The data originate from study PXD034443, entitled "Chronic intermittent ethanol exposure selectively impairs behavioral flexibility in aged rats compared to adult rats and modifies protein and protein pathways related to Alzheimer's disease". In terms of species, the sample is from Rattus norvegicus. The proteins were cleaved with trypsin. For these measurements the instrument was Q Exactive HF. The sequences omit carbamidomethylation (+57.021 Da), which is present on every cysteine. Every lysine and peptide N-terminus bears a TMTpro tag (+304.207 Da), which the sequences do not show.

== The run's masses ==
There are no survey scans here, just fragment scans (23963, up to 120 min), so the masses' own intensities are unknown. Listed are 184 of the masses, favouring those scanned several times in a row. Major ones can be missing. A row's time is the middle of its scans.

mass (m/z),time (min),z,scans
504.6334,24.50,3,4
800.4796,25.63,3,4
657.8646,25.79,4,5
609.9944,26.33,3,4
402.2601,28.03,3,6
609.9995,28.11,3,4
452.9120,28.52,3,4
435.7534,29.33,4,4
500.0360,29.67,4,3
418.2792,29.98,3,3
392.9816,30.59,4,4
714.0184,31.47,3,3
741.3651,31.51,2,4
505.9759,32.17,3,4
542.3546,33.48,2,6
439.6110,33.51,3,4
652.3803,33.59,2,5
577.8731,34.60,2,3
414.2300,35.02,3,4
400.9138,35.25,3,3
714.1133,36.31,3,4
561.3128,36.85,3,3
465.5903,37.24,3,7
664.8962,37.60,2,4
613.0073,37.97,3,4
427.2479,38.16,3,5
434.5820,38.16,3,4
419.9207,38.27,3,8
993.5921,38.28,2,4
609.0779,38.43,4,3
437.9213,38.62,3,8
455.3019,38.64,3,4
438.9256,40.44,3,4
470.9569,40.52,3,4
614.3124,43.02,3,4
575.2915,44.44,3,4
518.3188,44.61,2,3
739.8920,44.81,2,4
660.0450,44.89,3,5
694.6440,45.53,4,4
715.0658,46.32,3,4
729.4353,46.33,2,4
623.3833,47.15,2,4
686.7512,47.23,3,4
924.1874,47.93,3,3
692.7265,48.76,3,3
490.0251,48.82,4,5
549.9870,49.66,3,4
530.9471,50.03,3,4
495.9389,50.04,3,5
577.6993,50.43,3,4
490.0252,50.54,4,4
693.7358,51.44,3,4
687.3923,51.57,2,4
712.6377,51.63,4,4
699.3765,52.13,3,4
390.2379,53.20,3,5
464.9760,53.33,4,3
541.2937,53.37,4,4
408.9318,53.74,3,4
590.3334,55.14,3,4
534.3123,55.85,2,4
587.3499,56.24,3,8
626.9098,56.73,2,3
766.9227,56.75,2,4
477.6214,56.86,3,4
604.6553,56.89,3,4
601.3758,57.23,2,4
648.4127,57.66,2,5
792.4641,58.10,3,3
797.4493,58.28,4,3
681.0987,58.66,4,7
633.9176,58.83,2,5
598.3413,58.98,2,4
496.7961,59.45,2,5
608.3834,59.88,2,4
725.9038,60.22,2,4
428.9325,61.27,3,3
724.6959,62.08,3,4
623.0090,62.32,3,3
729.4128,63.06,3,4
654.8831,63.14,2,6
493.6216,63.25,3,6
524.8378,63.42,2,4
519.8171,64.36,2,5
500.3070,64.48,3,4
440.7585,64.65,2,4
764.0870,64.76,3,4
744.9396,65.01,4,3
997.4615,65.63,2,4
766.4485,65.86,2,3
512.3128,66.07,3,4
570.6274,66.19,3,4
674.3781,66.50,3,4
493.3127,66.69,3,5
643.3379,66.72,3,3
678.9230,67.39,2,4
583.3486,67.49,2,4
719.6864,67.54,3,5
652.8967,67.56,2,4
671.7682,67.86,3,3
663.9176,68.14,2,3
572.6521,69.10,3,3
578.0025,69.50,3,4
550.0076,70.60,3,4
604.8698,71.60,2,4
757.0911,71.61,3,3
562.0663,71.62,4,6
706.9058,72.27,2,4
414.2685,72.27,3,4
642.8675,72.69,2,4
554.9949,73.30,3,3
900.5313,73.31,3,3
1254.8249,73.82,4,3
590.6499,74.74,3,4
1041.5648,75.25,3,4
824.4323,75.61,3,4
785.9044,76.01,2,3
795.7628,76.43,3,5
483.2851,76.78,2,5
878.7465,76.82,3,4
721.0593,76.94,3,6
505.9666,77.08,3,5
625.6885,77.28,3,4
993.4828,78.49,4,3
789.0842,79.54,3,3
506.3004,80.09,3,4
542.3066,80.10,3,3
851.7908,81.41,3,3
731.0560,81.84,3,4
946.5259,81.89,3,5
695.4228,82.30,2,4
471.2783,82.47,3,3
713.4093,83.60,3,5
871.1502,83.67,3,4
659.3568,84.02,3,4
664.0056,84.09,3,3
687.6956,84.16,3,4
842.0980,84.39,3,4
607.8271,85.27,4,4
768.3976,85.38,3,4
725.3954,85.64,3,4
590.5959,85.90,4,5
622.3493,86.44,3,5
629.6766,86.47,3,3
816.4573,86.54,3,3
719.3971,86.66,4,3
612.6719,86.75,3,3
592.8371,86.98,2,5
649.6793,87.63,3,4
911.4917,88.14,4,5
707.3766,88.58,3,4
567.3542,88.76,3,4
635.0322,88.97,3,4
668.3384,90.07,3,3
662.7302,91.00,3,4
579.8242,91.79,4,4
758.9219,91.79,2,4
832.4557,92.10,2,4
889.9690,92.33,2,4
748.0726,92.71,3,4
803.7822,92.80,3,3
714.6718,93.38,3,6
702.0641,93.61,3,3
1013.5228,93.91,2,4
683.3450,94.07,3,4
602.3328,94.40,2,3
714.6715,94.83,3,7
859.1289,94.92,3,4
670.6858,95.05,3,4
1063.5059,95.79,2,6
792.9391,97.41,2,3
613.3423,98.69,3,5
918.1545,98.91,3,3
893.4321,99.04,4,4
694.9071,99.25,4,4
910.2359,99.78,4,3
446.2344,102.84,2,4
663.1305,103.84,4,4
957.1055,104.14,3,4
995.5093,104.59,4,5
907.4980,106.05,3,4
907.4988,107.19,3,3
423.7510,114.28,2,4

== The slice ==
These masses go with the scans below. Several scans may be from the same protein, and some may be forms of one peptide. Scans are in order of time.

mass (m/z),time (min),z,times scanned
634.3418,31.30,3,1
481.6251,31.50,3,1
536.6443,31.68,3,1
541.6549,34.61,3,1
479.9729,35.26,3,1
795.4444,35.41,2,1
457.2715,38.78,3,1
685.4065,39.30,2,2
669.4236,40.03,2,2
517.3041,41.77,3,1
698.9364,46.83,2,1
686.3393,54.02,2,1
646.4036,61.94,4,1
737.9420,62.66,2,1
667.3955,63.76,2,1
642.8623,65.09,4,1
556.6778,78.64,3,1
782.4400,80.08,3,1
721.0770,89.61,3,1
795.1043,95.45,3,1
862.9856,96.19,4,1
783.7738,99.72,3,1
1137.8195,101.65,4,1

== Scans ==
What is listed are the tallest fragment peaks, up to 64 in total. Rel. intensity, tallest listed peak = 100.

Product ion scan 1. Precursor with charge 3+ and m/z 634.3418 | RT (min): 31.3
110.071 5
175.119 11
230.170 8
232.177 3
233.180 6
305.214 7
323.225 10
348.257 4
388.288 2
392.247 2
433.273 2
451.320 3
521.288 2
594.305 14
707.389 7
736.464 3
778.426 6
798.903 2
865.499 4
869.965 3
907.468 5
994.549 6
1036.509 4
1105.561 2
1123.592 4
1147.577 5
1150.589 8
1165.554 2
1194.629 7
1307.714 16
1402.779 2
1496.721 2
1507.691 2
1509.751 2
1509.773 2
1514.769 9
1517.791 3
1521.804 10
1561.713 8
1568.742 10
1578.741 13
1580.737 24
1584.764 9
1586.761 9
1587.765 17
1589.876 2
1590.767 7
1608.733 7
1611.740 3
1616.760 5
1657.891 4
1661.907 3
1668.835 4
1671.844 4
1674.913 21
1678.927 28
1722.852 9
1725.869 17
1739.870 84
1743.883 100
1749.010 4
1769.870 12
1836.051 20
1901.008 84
What each peak is: y1 = 175.119, y3 = 736.464, y4 = 865.499, y5 = 994.549, y6 = 1123.592, y7 = 1194.629, y8 = 1307.714, y10 = 1509.773, b1 = 392.247, b3 = 594.305, b4 = 707.389, b5 = 778.426, b6 = 907.468, b7 = 1036.509, b8 = 1165.554, precursor = 1901.008, intact tag = 305.214
First choice: SSDLAEEEKER
Confidence: 0.90

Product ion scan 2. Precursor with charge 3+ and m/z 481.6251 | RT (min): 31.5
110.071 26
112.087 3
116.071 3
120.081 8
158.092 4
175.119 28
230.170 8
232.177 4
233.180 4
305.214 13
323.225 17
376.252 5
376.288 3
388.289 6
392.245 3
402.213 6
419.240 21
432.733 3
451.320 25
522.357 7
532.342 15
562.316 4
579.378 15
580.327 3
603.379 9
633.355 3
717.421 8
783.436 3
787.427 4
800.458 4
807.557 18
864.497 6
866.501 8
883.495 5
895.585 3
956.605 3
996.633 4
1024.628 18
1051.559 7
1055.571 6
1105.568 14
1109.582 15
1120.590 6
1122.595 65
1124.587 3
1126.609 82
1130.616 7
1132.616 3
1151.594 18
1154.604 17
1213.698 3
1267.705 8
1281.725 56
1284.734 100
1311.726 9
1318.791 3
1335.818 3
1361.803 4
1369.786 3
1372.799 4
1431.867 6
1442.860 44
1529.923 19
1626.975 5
What each peak is: y1 = 175.119, y3 = 419.240, b1 = 376.252, b3 = 895.585, b4 = 1024.628, y1-NH3 = 158.092, y3-NH3 = 402.213, a4 = 996.633, precursor = 1442.860, imm R-NH3 = 112.087, imm F = 120.081, intact tag = 305.214
First choice: AKSEPFR
Confidence: 0.30

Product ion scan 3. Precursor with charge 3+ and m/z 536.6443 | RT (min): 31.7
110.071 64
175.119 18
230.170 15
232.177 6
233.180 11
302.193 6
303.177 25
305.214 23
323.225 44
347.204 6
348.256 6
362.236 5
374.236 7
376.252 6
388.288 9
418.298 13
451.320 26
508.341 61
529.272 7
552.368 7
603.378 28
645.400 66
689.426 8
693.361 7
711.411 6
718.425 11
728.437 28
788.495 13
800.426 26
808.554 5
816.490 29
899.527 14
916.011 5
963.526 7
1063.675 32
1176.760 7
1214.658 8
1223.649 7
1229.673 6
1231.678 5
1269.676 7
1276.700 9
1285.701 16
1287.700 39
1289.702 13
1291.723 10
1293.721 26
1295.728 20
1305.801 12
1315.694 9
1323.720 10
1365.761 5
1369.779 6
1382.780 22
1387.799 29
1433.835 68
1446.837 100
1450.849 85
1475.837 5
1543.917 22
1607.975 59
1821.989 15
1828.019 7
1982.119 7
What each peak is: y1 = 451.320, y2 = 508.341, y3 = 645.400, b1 = 418.298, b3 = 603.378, b5 = 816.490, b6 = 963.526, y4-CH4SO = 728.437, b6-CH4SO = 899.527, a5 = 788.495, imm H = 110.071, intact tag = 305.214
First choice: LNANVM(+15.99)HGK
Confidence: 0.99

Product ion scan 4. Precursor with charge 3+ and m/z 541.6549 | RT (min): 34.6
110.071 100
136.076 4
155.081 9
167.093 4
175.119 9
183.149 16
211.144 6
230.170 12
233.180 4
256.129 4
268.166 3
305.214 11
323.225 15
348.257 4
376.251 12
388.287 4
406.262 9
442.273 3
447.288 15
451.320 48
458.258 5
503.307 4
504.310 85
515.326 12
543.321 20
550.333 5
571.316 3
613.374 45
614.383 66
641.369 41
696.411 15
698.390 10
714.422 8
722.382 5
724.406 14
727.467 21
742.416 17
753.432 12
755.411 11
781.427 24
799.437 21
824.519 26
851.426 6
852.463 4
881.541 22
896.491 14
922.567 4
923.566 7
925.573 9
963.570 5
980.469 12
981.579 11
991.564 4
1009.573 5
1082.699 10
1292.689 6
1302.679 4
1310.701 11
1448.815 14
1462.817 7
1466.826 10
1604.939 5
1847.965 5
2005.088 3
What each peak is: y1 = 451.320, y2 = 614.383, y3 = 727.467, y4 = 824.519, y5 = 881.541, b1 = 376.251, b2 = 447.288, b3 = 504.310, b4 = 641.369, b5 = 742.416, b6 = 799.437, b7 = 896.491, b8 = 1009.573, b5-H2O = 724.406, b6-H2O = 781.427, b8-H2O = 991.564, a1 = 348.257, a4 = 613.374, a5 = 714.422, a8 = 981.579, internal-GP = 155.081, internal-PL-CO = 183.149, internal-PL = 211.144, internal-TGP = 256.129, internal-GPL = 268.166, imm H = 110.071, imm Y = 136.076, intact tag = 305.214
First choice: AAGHTGPLYK
Confidence: 0.99

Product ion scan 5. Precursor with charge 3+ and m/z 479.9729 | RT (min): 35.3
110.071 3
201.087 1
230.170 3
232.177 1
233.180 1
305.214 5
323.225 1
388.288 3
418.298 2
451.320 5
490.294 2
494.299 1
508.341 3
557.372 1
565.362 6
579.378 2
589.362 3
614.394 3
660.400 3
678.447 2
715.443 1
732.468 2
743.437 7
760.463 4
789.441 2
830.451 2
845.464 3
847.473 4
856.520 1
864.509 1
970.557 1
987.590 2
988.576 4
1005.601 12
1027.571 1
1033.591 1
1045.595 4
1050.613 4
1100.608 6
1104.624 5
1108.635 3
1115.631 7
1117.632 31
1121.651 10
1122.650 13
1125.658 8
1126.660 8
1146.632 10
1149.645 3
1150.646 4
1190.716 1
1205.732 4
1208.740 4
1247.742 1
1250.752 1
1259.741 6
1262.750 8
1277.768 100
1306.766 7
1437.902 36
What each peak is: y1 = 451.320, y2 = 565.362, y3 = 678.447, y5 = 864.509, b1 = 418.298, b4 = 760.463, b6 = 987.590, b6²⁺ = 494.299, b2-NH3 = 557.372, b3-NH3 = 614.394, b4-NH3 = 743.437, b5-NH3 = 856.520, b6-NH3 = 970.557, a4 = 732.468, precursor = 1437.902, intact tag = 305.214
First choice: LRGEINK
Confidence: 0.90

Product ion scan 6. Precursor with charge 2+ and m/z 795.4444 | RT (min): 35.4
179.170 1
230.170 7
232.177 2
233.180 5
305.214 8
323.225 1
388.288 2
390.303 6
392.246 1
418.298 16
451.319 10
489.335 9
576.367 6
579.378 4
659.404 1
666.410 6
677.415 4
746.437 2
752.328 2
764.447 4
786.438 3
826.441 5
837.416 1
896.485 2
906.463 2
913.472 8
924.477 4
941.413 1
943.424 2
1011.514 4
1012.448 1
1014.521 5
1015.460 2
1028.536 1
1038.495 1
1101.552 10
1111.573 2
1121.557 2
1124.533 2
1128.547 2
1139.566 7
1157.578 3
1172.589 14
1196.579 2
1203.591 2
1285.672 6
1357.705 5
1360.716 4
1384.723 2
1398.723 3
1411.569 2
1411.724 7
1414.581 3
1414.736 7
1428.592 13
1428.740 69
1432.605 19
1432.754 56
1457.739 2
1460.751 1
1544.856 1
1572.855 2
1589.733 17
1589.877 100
What each peak is: y1 = 451.319, y2 = 579.378, y3 = 666.410, y4 = 826.441, y5 = 913.472, y6 = 1014.521, y7 = 1101.552, y8 = 1172.589, b1 = 418.298, b2 = 489.335, b3 = 576.367, b4 = 677.415, b5 = 764.447, b6 = 924.477, b7 = 1011.514, b8 = 1139.566, b4-H2O = 659.404, b5-H2O = 746.437, b6-H2O = 906.463, b8-H2O = 1121.557, a1 = 390.303, a6 = 896.485, a8 = 1111.573, precursor-H2O²⁺ = 786.438, precursor = 1589.877, intact tag = 305.214
First choice: LASTSCSQK
Confidence: 0.99

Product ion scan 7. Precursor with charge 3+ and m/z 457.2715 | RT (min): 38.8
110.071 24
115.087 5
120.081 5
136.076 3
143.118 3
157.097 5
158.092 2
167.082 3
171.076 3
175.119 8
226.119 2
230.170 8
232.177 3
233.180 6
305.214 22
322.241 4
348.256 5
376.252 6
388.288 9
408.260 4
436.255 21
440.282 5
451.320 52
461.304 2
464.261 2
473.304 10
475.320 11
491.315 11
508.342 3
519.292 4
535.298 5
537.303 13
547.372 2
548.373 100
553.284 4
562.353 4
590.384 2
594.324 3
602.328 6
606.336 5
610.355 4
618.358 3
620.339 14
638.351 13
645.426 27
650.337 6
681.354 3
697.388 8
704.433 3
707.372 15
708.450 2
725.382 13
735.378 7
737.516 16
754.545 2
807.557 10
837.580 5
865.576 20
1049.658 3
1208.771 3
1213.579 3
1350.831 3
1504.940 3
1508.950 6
What each peak is: y1 = 451.320, y2 = 548.373, y3 = 645.426, b1 = 436.255, b2 = 537.303, b3 = 638.351, b4 = 725.382, b2-H2O = 519.292, b3-H2O = 620.339, b4-H2O = 707.372, a1 = 408.260, a3 = 610.355, a4 = 697.388, intact tag = 305.214
First choice: MTTSPPK
Confidence: 0.99

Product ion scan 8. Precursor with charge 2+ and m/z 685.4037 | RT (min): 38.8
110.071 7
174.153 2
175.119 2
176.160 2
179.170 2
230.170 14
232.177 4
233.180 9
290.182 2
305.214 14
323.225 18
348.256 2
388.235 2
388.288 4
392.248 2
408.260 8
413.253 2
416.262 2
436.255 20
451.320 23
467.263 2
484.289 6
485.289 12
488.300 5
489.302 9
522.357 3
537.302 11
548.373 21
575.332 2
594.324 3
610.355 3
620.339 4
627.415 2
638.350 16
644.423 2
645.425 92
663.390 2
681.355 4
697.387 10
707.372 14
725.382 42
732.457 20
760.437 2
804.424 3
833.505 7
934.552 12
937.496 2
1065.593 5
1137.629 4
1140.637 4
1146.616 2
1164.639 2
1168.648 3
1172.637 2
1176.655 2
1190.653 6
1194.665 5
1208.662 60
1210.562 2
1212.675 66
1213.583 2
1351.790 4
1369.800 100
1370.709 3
Same neutral mass as scan 7, in a different charge state and at about the same time. Shared peaks include scan 7's b1, b2, b3, b4, y1, y2 and y3.
What each peak is: y1 = 451.320, y2 = 548.373, y3 = 645.425, y4 = 732.457, y5 = 833.505, y6 = 934.552, b1 = 436.255, b2 = 537.302, b3 = 638.350, b4 = 725.382, y3-H2O = 627.415, b3-H2O = 620.339, b4-H2O = 707.372, b5-H2O = 804.424, a1 = 408.260, a3 = 610.355, a4 = 697.387, precursor = 1369.800, intact tag = 305.214
First choice: MTTSPPK
Confidence: 0.99

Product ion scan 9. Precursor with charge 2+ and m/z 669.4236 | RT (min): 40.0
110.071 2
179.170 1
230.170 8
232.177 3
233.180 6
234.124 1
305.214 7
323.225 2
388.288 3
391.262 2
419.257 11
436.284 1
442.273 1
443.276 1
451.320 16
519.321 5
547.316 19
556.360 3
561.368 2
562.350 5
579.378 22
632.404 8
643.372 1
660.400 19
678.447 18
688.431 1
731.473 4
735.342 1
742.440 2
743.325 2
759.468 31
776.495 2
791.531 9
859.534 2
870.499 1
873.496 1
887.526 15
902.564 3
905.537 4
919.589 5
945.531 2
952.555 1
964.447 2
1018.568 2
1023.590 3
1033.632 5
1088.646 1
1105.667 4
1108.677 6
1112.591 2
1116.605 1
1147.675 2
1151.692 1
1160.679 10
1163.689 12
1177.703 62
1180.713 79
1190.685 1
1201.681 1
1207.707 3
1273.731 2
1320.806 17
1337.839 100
What each peak is: none made
First choice: unidentified

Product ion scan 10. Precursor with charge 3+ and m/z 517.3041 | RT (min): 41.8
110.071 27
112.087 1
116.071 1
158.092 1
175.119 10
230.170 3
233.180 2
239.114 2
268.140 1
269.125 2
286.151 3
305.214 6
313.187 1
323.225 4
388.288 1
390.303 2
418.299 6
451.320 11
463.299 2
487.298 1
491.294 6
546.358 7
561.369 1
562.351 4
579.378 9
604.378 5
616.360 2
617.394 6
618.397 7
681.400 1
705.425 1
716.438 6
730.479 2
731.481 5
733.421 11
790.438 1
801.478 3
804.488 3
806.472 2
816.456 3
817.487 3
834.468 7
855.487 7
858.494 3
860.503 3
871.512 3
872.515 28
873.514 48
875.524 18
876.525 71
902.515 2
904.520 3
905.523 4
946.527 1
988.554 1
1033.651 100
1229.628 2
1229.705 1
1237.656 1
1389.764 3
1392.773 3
What each peak is: y1 = 451.320, y2 = 579.378, y3 = 716.438, y4 = 817.487, y5 = 946.527, b1 = 491.294, b2 = 604.378, b3 = 733.421, b4 = 834.468, y2-H2O = 561.369, y2-NH3 = 562.351, b4-H2O = 816.456, a1 = 463.299, a3 = 705.425, a4 = 806.472, imm H = 110.071, intact tag = 305.214
First choice: WLETHQK
Confidence: 0.99

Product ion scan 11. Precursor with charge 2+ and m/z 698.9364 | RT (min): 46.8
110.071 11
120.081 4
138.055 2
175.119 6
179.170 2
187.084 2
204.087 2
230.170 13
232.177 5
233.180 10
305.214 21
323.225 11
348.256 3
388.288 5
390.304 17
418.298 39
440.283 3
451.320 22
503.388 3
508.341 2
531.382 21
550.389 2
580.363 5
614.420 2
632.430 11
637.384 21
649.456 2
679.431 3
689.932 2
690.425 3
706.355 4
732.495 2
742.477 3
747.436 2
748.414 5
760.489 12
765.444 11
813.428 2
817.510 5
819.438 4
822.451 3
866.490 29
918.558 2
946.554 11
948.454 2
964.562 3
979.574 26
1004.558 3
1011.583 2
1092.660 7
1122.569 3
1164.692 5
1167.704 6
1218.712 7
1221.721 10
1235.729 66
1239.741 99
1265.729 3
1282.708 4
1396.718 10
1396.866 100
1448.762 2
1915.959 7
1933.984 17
What each peak is: y1 = 451.320, y2 = 580.363, y3 = 637.384, y4 = 765.444, y5 = 866.490, y6 = 979.574, b1 = 418.298, b2 = 531.382, b3 = 632.430, b4 = 760.489, b5 = 817.510, b6 = 946.554, y4-H2O = 747.436, y4-NH3 = 748.414, b3-H2O = 614.420, b4-H2O = 742.477, a1 = 390.304, a2 = 503.388, a4 = 732.495, a6 = 918.558, precursor-H2O²⁺ = 689.932, precursor-NH3²⁺ = 690.425, precursor = 1396.866, intact tag = 305.214
First choice: IITQGEK
Confidence: 0.99

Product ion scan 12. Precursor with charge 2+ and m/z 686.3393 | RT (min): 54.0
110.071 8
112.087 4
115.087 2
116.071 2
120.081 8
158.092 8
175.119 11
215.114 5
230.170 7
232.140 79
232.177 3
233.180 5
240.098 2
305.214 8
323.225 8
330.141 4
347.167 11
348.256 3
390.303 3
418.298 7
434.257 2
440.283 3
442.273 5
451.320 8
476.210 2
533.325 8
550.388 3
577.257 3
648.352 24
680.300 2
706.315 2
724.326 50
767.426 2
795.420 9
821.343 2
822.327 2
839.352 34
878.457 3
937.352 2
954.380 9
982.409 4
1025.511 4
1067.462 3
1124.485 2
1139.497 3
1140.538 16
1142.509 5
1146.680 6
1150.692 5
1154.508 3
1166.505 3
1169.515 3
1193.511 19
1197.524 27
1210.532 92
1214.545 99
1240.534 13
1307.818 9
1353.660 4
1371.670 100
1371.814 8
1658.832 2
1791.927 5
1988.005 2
What each peak is: y1 = 175.119, y2 = 232.140, y3 = 347.167, y4 = 476.210, y5 = 577.257, y6 = 724.326, y7 = 839.352, y8 = 954.380, b1 = 418.298, b2 = 533.325, b3 = 648.352, b4 = 795.420, b6 = 1025.511, b7 = 1140.538, y1-NH3 = 158.092, y2-NH3 = 215.114, y3-NH3 = 330.141, y6-H2O = 706.315, y7-H2O = 821.343, y7-NH3 = 822.327, y8-NH3 = 937.352, b5-H2O = 878.457, a1 = 390.303, a4 = 767.426, precursor = 1371.670, imm R-NH3 = 112.087, imm F = 120.081, intact tag = 305.214
First choice: LDDFTEDGR
Confidence: 0.99

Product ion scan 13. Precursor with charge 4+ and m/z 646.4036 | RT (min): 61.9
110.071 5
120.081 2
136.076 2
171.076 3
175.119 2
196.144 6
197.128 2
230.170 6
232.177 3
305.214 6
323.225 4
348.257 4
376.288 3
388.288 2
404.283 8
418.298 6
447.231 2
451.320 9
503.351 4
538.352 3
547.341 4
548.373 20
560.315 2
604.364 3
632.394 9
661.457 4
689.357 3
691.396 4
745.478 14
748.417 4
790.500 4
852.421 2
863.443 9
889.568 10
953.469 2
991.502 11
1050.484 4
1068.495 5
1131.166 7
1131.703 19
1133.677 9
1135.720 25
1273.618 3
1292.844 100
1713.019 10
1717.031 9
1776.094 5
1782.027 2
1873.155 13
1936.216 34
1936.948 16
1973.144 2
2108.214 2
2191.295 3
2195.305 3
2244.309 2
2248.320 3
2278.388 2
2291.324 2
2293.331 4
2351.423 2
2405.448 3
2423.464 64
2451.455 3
What each peak is: y1 = 451.320, imm Y = 136.076, intact tag = 305.214
First choice: TYVEKVEELKK
Confidence: 0.60

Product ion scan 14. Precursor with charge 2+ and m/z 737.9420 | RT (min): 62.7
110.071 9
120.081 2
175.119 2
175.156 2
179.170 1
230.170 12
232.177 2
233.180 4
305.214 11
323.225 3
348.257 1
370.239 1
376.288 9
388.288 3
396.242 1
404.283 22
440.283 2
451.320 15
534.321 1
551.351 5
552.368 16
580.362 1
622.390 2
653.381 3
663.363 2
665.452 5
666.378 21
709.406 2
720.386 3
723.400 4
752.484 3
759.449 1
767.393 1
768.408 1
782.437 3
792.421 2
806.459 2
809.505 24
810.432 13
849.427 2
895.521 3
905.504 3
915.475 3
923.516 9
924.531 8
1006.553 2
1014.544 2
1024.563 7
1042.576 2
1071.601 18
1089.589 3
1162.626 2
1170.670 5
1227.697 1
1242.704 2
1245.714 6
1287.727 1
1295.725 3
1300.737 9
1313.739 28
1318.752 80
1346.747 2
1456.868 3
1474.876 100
What each peak is: y1 = 451.320, y2 = 552.368, y3 = 665.452, y4 = 752.484, y5 = 809.505, y6 = 924.531, y7 = 1071.601, b1 = 404.283, b2 = 551.351, b3 = 666.378, b4 = 723.400, b5 = 810.432, b6 = 923.516, b7 = 1024.563, b5-H2O = 792.421, b6-H2O = 905.504, b7-H2O = 1006.553, a1 = 376.288, a5 = 782.437, a6 = 895.521, precursor = 1474.876, imm F = 120.081, intact tag = 305.214
First choice: VFDGSITK
Confidence: 0.99

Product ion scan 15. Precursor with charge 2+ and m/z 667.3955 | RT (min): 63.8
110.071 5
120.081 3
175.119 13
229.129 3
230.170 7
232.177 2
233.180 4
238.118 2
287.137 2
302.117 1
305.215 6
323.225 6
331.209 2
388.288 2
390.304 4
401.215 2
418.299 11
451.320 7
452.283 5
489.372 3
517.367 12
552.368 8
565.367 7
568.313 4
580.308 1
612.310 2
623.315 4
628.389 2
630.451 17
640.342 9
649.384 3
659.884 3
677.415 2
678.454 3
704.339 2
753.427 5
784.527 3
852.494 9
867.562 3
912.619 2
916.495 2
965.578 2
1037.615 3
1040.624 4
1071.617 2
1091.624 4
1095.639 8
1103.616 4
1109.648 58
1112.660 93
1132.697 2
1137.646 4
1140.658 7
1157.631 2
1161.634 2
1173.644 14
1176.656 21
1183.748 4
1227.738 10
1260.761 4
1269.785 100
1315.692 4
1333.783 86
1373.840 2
What each peak is: y1 = 175.119, y6 = 704.339, y8 = 916.495, b1 = 418.299, b2 = 517.367, b3 = 630.451, b5 = 784.527, y2-NH3 = 287.137, y6-CH4SO = 640.342, y7-CH4SO = 753.427, y8-CH4SO = 852.494, b6-CH4SO = 867.562, a1 = 390.304, a2 = 489.372, precursor = 1333.783, intact tag = 305.215
First choice: LVLPGM(+15.99)VER
Confidence: 0.55
Close rivals: IVLPGM(+15.99)VER (confidence 0.35)

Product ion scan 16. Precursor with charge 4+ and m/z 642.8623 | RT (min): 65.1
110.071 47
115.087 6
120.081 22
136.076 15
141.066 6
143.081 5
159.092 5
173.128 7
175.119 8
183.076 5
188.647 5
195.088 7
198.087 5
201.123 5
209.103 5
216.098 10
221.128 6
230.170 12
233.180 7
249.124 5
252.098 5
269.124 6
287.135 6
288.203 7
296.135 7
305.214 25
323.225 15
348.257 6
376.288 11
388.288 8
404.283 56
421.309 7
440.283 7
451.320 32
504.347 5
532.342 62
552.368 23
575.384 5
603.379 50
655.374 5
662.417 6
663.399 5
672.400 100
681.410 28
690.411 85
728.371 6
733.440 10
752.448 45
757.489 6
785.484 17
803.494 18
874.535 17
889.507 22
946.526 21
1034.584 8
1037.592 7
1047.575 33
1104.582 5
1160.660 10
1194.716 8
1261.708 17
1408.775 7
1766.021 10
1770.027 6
What each peak is: y1 = 451.320, y2 = 552.368, y3 = 681.410, y4 = 752.448, y5 = 889.507, y6 = 946.526, y7 = 1047.575, y9 = 1261.708, b1 = 404.283, b2 = 532.342, b3 = 603.379, b4 = 690.411, b5 = 803.494, b6 = 874.535, b9 = 1160.660, b11 = 1408.775, y3-H2O = 663.399, b4-H2O = 672.400, b5-H2O = 785.484, a1 = 376.288, a2 = 504.347, a3 = 575.384, a4 = 662.417, internal-AA-CO = 115.087, internal-AA = 143.081, internal-SL-CO = 173.128, internal-GH = 195.088, internal-NT-H2O = 198.087, internal-SL = 201.123, internal-HA = 209.103, internal-NT = 216.098, internal-TF-CO = 221.128, internal-TF = 249.124, internal-QAS-H2O = 269.124, internal-QAS = 287.135, internal-TGH = 296.135, imm H = 110.071, imm F = 120.081, intact tag = 305.214
First choice: VQASLAANTFTITGHAETK
Confidence: 0.99

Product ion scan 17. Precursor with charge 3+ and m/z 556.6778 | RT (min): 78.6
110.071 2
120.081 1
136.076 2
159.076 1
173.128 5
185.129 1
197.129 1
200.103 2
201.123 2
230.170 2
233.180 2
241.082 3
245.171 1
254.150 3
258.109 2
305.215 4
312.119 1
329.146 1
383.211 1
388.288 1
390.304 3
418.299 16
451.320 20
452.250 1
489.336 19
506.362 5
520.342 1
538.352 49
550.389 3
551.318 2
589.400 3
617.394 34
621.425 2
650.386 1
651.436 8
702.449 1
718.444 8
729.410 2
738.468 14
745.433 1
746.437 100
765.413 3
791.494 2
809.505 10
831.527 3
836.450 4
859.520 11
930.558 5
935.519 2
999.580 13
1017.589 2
What each peak is: y1 = 451.320, y2 = 538.352, y3 = 651.436, y4 = 738.468, y5 = 809.505, b1 = 418.299, b2 = 489.336, b3 = 617.394, b4 = 746.437, b5 = 859.520, b6 = 930.558, b7 = 1017.589, y2-H2O = 520.342, y5-H2O = 791.494, b4-NH3 = 729.410, b7-H2O = 999.580, a1 = 390.304, a3 = 589.400, a4 = 718.444, a5 = 831.527, internal-AS = 159.076, internal-SL-CO = 173.128, internal-IA = 185.129, internal-AQ = 200.103, internal-SL = 201.123, internal-QE = 258.109, internal-AQE = 329.146, intact tag = 305.215
First choice: IAQEIASLSK
Confidence: 0.99

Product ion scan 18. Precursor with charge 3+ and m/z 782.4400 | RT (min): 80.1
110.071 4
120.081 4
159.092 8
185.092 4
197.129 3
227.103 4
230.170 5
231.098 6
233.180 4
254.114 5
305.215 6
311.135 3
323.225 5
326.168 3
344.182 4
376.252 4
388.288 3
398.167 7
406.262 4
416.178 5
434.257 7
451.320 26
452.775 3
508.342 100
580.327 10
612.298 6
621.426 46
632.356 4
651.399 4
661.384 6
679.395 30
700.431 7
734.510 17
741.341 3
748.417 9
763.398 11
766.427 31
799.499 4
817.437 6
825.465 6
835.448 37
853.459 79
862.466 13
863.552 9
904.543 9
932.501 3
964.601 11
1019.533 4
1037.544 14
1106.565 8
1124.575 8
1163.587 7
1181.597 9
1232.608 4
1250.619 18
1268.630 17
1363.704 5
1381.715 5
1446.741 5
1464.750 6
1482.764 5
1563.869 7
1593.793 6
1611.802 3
What each peak is: y1 = 451.320, y2 = 508.342, y3 = 621.426, y4 = 734.510, y5 = 863.552, y6 = 964.601, b1 = 406.262, b3 = 580.327, b4 = 679.395, b5 = 766.427, b6 = 853.459, b8 = 1037.544, b9 = 1124.575, b10 = 1181.597, b11 = 1268.630, b12 = 1381.715, b13 = 1482.764, b14 = 1611.802, b4-H2O = 661.384, b5-H2O = 748.417, b6-H2O = 835.448, b7-H2O = 932.501, b8-H2O = 1019.533, b9-H2O = 1106.565, b10-H2O = 1163.587, b11-H2O = 1250.619, b12-H2O = 1363.704, b13-H2O = 1464.750, b14-H2O = 1593.793, a4 = 651.399, a6 = 825.465, internal-SP = 185.092, internal-TE = 231.098, internal-LTE = 344.182, internal-PSSGS = 416.178, intact tag = 305.215
First choice: TSSVSSPSSGSLTELLGK
Confidence: 0.99

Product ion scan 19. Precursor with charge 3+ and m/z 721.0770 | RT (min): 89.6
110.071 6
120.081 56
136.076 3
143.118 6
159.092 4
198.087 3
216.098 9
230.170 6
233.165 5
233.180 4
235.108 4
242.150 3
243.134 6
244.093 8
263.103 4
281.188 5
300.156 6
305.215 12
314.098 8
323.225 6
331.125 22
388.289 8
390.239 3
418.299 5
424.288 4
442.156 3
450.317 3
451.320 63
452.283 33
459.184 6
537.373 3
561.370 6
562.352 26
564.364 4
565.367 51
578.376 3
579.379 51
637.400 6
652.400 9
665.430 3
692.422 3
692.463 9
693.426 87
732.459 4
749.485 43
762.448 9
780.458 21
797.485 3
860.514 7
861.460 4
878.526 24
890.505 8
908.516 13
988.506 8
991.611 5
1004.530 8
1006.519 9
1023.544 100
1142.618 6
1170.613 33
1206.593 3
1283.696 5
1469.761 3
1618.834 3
What each peak is: y1 = 451.320, y2 = 579.379, y3 = 692.463, y4 = 749.485, y5 = 878.526, y6 = 991.611, b1 = 452.283, b2 = 565.367, b3 = 693.426, b4 = 780.458, b5 = 908.516, b6 = 1023.544, b7 = 1170.613, b8 = 1283.696, b10 = 1469.761, y2-H2O = 561.370, y2-NH3 = 562.352, y4-NH3 = 732.459, y5-H2O = 860.514, b4-H2O = 762.448, b5-H2O = 890.505, b6-NH3 = 1006.519, a1 = 424.288, a2 = 537.373, a3 = 665.430, a7 = 1142.618, internal-QS-H2O = 198.087, internal-QS = 216.098, internal-DF-CO = 235.108, internal-IQ = 242.150, internal-LE = 243.134, internal-QD = 244.093, internal-DF = 263.103, internal-LEG = 300.156, internal-SQD = 331.125, internal-QSQD = 459.184, imm F = 120.081, intact tag = 305.215
First choice: FIQSQDFLEGLQK
Confidence: 0.99

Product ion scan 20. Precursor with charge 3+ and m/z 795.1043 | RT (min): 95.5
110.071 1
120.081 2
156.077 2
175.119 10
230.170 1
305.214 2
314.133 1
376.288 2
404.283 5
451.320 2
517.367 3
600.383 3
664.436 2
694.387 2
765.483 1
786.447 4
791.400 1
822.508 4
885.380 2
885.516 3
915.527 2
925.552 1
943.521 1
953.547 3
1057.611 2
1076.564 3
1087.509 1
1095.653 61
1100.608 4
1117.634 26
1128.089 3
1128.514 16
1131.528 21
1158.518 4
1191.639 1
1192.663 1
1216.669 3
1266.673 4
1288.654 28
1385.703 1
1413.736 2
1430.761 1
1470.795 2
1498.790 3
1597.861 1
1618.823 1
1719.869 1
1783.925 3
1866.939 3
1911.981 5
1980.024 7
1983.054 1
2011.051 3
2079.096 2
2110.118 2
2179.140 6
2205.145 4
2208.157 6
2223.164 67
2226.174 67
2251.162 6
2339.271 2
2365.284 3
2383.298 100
What each peak is: y1 = 175.119, y5 = 600.383, y7 = 786.447, y8 = 885.516, y10 = 1095.653, y13 = 1430.761, y15 = 1618.823, y16 = 1719.869, y17 = 1866.939, y18 = 1980.024, b1 = 404.283, b2 = 517.367, b3 = 664.436, b4 = 765.483, b5 = 822.508, b6 = 953.547, b9 = 1288.654, b10 = 1385.703, b11 = 1498.790, b12 = 1597.861, b14 = 1783.925, b15 = 1911.981, b16 = 2011.051, b17 = 2110.118, y13-NH3 = 1413.736, a1 = 376.288, a6 = 925.552, a11 = 1470.795, a16 = 1983.054, precursor = 2383.298, imm F = 120.081, intact tag = 305.214
First choice: VIFTGMPTDPLVGEQVVVR with a sodium ion in place of a proton (+21.982 Da) (unlocalised)
Confidence: 0.90

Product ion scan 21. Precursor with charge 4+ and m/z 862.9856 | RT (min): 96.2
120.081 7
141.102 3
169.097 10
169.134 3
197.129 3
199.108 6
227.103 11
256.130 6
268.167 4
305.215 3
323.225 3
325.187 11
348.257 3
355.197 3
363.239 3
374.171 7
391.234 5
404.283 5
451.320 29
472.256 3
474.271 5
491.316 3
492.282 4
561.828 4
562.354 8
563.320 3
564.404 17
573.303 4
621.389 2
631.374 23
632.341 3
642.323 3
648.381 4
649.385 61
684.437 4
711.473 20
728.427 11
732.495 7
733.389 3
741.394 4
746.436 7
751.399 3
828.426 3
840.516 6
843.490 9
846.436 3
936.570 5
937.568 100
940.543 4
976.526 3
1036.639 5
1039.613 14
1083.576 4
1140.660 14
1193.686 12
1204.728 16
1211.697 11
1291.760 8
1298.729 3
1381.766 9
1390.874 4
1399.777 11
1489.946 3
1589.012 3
What each peak is: y1 = 451.320, y2 = 564.404, y3 = 711.473, y4 = 840.516, y5 = 937.568, y6 = 1036.639, y8 = 1204.728, y9 = 1291.760, b1 = 404.283, b2 = 491.316, b3 = 562.354, b4 = 649.385, b5 = 746.436, b6 = 843.490, b7 = 940.543, b8 = 1039.613, b9 = 1140.660, b10 = 1211.697, b11 = 1298.729, b12 = 1399.777, b4-H2O = 631.374, b5-H2O = 728.427, b10-H2O = 1193.686, b12-H2O = 1381.766, a4 = 621.389, internal-PA-CO = 141.102, internal-PA = 169.097, internal-PV-CO = 169.134, internal-PV = 197.129, internal-TP = 199.108, internal-PE = 227.103, internal-ASP = 256.130, internal-PAV = 268.167, internal-PVQ = 325.187, internal-VSPA = 355.197, internal-PEF = 374.171, internal-PPPV = 391.234, internal-PVQF = 472.256, internal-PPPVT = 492.282, internal-PPPVTA = 563.320, internal-PVQFT = 573.303, imm F = 120.081, intact tag = 305.215
First choice: VSASPPPVTASTPVQFTSVSPAVPEFLK
Confidence: 0.99

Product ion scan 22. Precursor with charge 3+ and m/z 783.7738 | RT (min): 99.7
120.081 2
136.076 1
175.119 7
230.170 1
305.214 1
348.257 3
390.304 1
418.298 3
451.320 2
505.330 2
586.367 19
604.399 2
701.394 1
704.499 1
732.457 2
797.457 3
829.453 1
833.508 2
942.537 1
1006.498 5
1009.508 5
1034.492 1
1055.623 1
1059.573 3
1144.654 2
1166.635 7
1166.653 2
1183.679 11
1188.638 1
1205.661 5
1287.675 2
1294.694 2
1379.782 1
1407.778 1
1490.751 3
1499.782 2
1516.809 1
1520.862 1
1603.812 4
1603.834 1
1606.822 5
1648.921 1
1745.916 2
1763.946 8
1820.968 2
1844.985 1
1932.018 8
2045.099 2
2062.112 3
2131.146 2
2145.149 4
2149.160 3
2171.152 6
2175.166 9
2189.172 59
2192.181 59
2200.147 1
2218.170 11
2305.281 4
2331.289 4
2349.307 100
What each peak is: y1 = 175.119, y5 = 586.367, y6 = 701.394, y7 = 829.453, y8 = 942.537, y9 = 1055.623, y10 = 1183.679, y13 = 1516.809, y15 = 1745.916, y16 = 1844.985, y17 = 1932.018, b1 = 418.298, b2 = 505.330, b3 = 604.399, b4 = 732.457, b5 = 833.508, b8 = 1166.635, b9 = 1294.694, b10 = 1407.778, b11 = 1520.862, b12 = 1648.921, b13 = 1763.946, b14 = 1820.968, b16 = 2062.112, y10-NH3 = 1166.653, y13-NH3 = 1499.782, b16-NH3 = 2045.099, a1 = 390.304, a10 = 1379.782, precursor = 2349.307, intact tag = 305.214
First choice: ISVQTPVDQLLQDGLQLR + a sodium ion in place of a proton (+21.982 Da) (site open)
Confidence: 0.90

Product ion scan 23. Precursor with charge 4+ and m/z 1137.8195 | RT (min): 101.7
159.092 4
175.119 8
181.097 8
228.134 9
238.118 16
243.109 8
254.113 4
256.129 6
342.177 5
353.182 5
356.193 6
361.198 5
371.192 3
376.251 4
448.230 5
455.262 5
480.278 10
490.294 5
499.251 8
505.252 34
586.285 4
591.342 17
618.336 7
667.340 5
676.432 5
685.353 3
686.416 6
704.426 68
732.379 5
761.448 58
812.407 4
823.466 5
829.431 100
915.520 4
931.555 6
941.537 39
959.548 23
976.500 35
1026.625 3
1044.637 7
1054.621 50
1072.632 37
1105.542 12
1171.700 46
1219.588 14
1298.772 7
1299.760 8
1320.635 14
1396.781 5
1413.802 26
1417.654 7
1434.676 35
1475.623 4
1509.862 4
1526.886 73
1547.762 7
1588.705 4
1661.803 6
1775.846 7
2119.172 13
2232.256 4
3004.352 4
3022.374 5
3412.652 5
What each peak is: y1 = 175.119, y2 = 361.198, y3 = 448.230, y4 = 505.252, y5 = 618.336, y6 = 732.379, y7 = 829.431, y8 = 976.500, y9 = 1105.542, y10 = 1219.588, y11 = 1320.635, y12 = 1434.676, y13 = 1547.762, y14 = 1661.803, y15 = 1775.846, y26 = 3022.374, b1 = 376.251, b2 = 490.294, b3 = 591.342, b4 = 704.426, b5 = 761.448, b7 = 959.548, b8 = 1072.632, b9 = 1171.700, b10 = 1299.760, b11 = 1413.802, b12 = 1526.886, y7-NH3 = 812.407, y12-NH3 = 1417.654, y26-H2O = 3004.352, b4-H2O = 686.416, b7-H2O = 941.537, b8-H2O = 1054.621, b11-NH3 = 1396.781, b12-NH3 = 1509.862, a4 = 676.432, a7 = 931.555, a8 = 1044.637, internal-VQ = 228.134, internal-GPT-H2O = 238.118, internal-QN = 243.109, internal-GPT = 256.129, internal-VQN = 342.177, internal-QNL = 356.193, internal-PSSV = 371.192, internal-LVQN = 455.262, internal-PSSVQ = 499.251, internal-PSSVQS = 586.285, imm W = 159.092
First choice: ANTLGPTLVQNLPSSVQSVCESWNNINTNEFPNIGSWR
Confidence: 0.99

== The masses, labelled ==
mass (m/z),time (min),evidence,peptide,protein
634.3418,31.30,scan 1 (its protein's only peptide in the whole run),SSDLAEEEKER,Mphosph8 (rests on one peptide)
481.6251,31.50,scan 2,AKSEPFR (only a guess),"Sbf1, if the peptide is right"
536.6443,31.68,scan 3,LNANVM(+15.99)HGK,Ubr4
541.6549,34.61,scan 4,AAGHTGPLYK,Ace
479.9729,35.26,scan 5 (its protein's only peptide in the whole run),LRGEINK,Ruvbl1 (rests on one peptide)
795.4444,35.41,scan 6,LASTSCSQK,Tacc1
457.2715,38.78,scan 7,MTTSPPK,Ubr4
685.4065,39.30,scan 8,MTTSPPK,Ubr4
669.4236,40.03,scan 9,unknown,-
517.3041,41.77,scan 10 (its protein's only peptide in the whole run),WLETHQK,Wdsub1 (rests on one peptide)
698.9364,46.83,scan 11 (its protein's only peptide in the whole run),IITQGEK,Prkar2a (rests on one peptide)
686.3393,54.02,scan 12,LDDFTEDGR,Tacc1
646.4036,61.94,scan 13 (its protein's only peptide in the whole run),TYVEKVEELKK (uncertain),"Dbi, if the peptide is right (rests on one peptide)"
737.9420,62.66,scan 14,VFDGSITK,Ace
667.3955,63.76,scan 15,LVLPGM(+15.99)VER (I or L uncertain),Hsd17b12 (or a close relative)
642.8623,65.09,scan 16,VQASLAANTFTITGHAETK,Btf3
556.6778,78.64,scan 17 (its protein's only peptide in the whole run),IAQEIASLSK,Ralbp1 (rests on one peptide)
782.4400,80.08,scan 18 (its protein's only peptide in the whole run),TSSVSSPSSGSLTELLGK,Tbrg4 (rests on one peptide)
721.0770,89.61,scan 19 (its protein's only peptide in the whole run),FIQSQDFLEGLQK,Ogfod1 (rests on one peptide)
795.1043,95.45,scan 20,"VIFTGMPTDPLVGEQVVVR plus a sodium ion in place of a proton (+21.982 Da), site not determined",Sbf1
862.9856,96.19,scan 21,VSASPPPVTASTPVQFTSVSPAVPEFLK,Mrtfb
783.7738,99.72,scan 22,ISVQTPVDQLLQDGLQLR with a sodium ion in place of a proton (+21.982 Da); the site is not settled,Sbf1
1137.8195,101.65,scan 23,ANTLGPTLVQNLPSSVQSVCESWNNINTNEFPNIGSWR,Ubr4

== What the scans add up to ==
- Scans 3, 7, 8 and 23: 3 peptides of E3 ubiquitin-protein ligase UBR4 (Ubr4, Q2TL32). These scans cover residues 1212-1249, 1472-1478 and 1581-1589 of its 5194 residues.
- Scans 4 and 14: 2 peptides of Angiotensin-converting enzyme (Ace, P47820). These scans cover residues 1082-1089 and 1151-1160 of its 1313 residues.
- Scans 6 and 12: 2 peptides of Transforming, acidic coiled-coil containing protein 1 (Tacc1, A0ABK0LGK2). These scans cover residues 336-344 and 526-534 of its 793 residues.
- Scans 20 and 22: 2 peptides of SET binding factor 1 (Sbf1, M0RAP5). These scans cover residues 936-954 and 967-984 of its 1893 residues. Scan 2 may belong here too.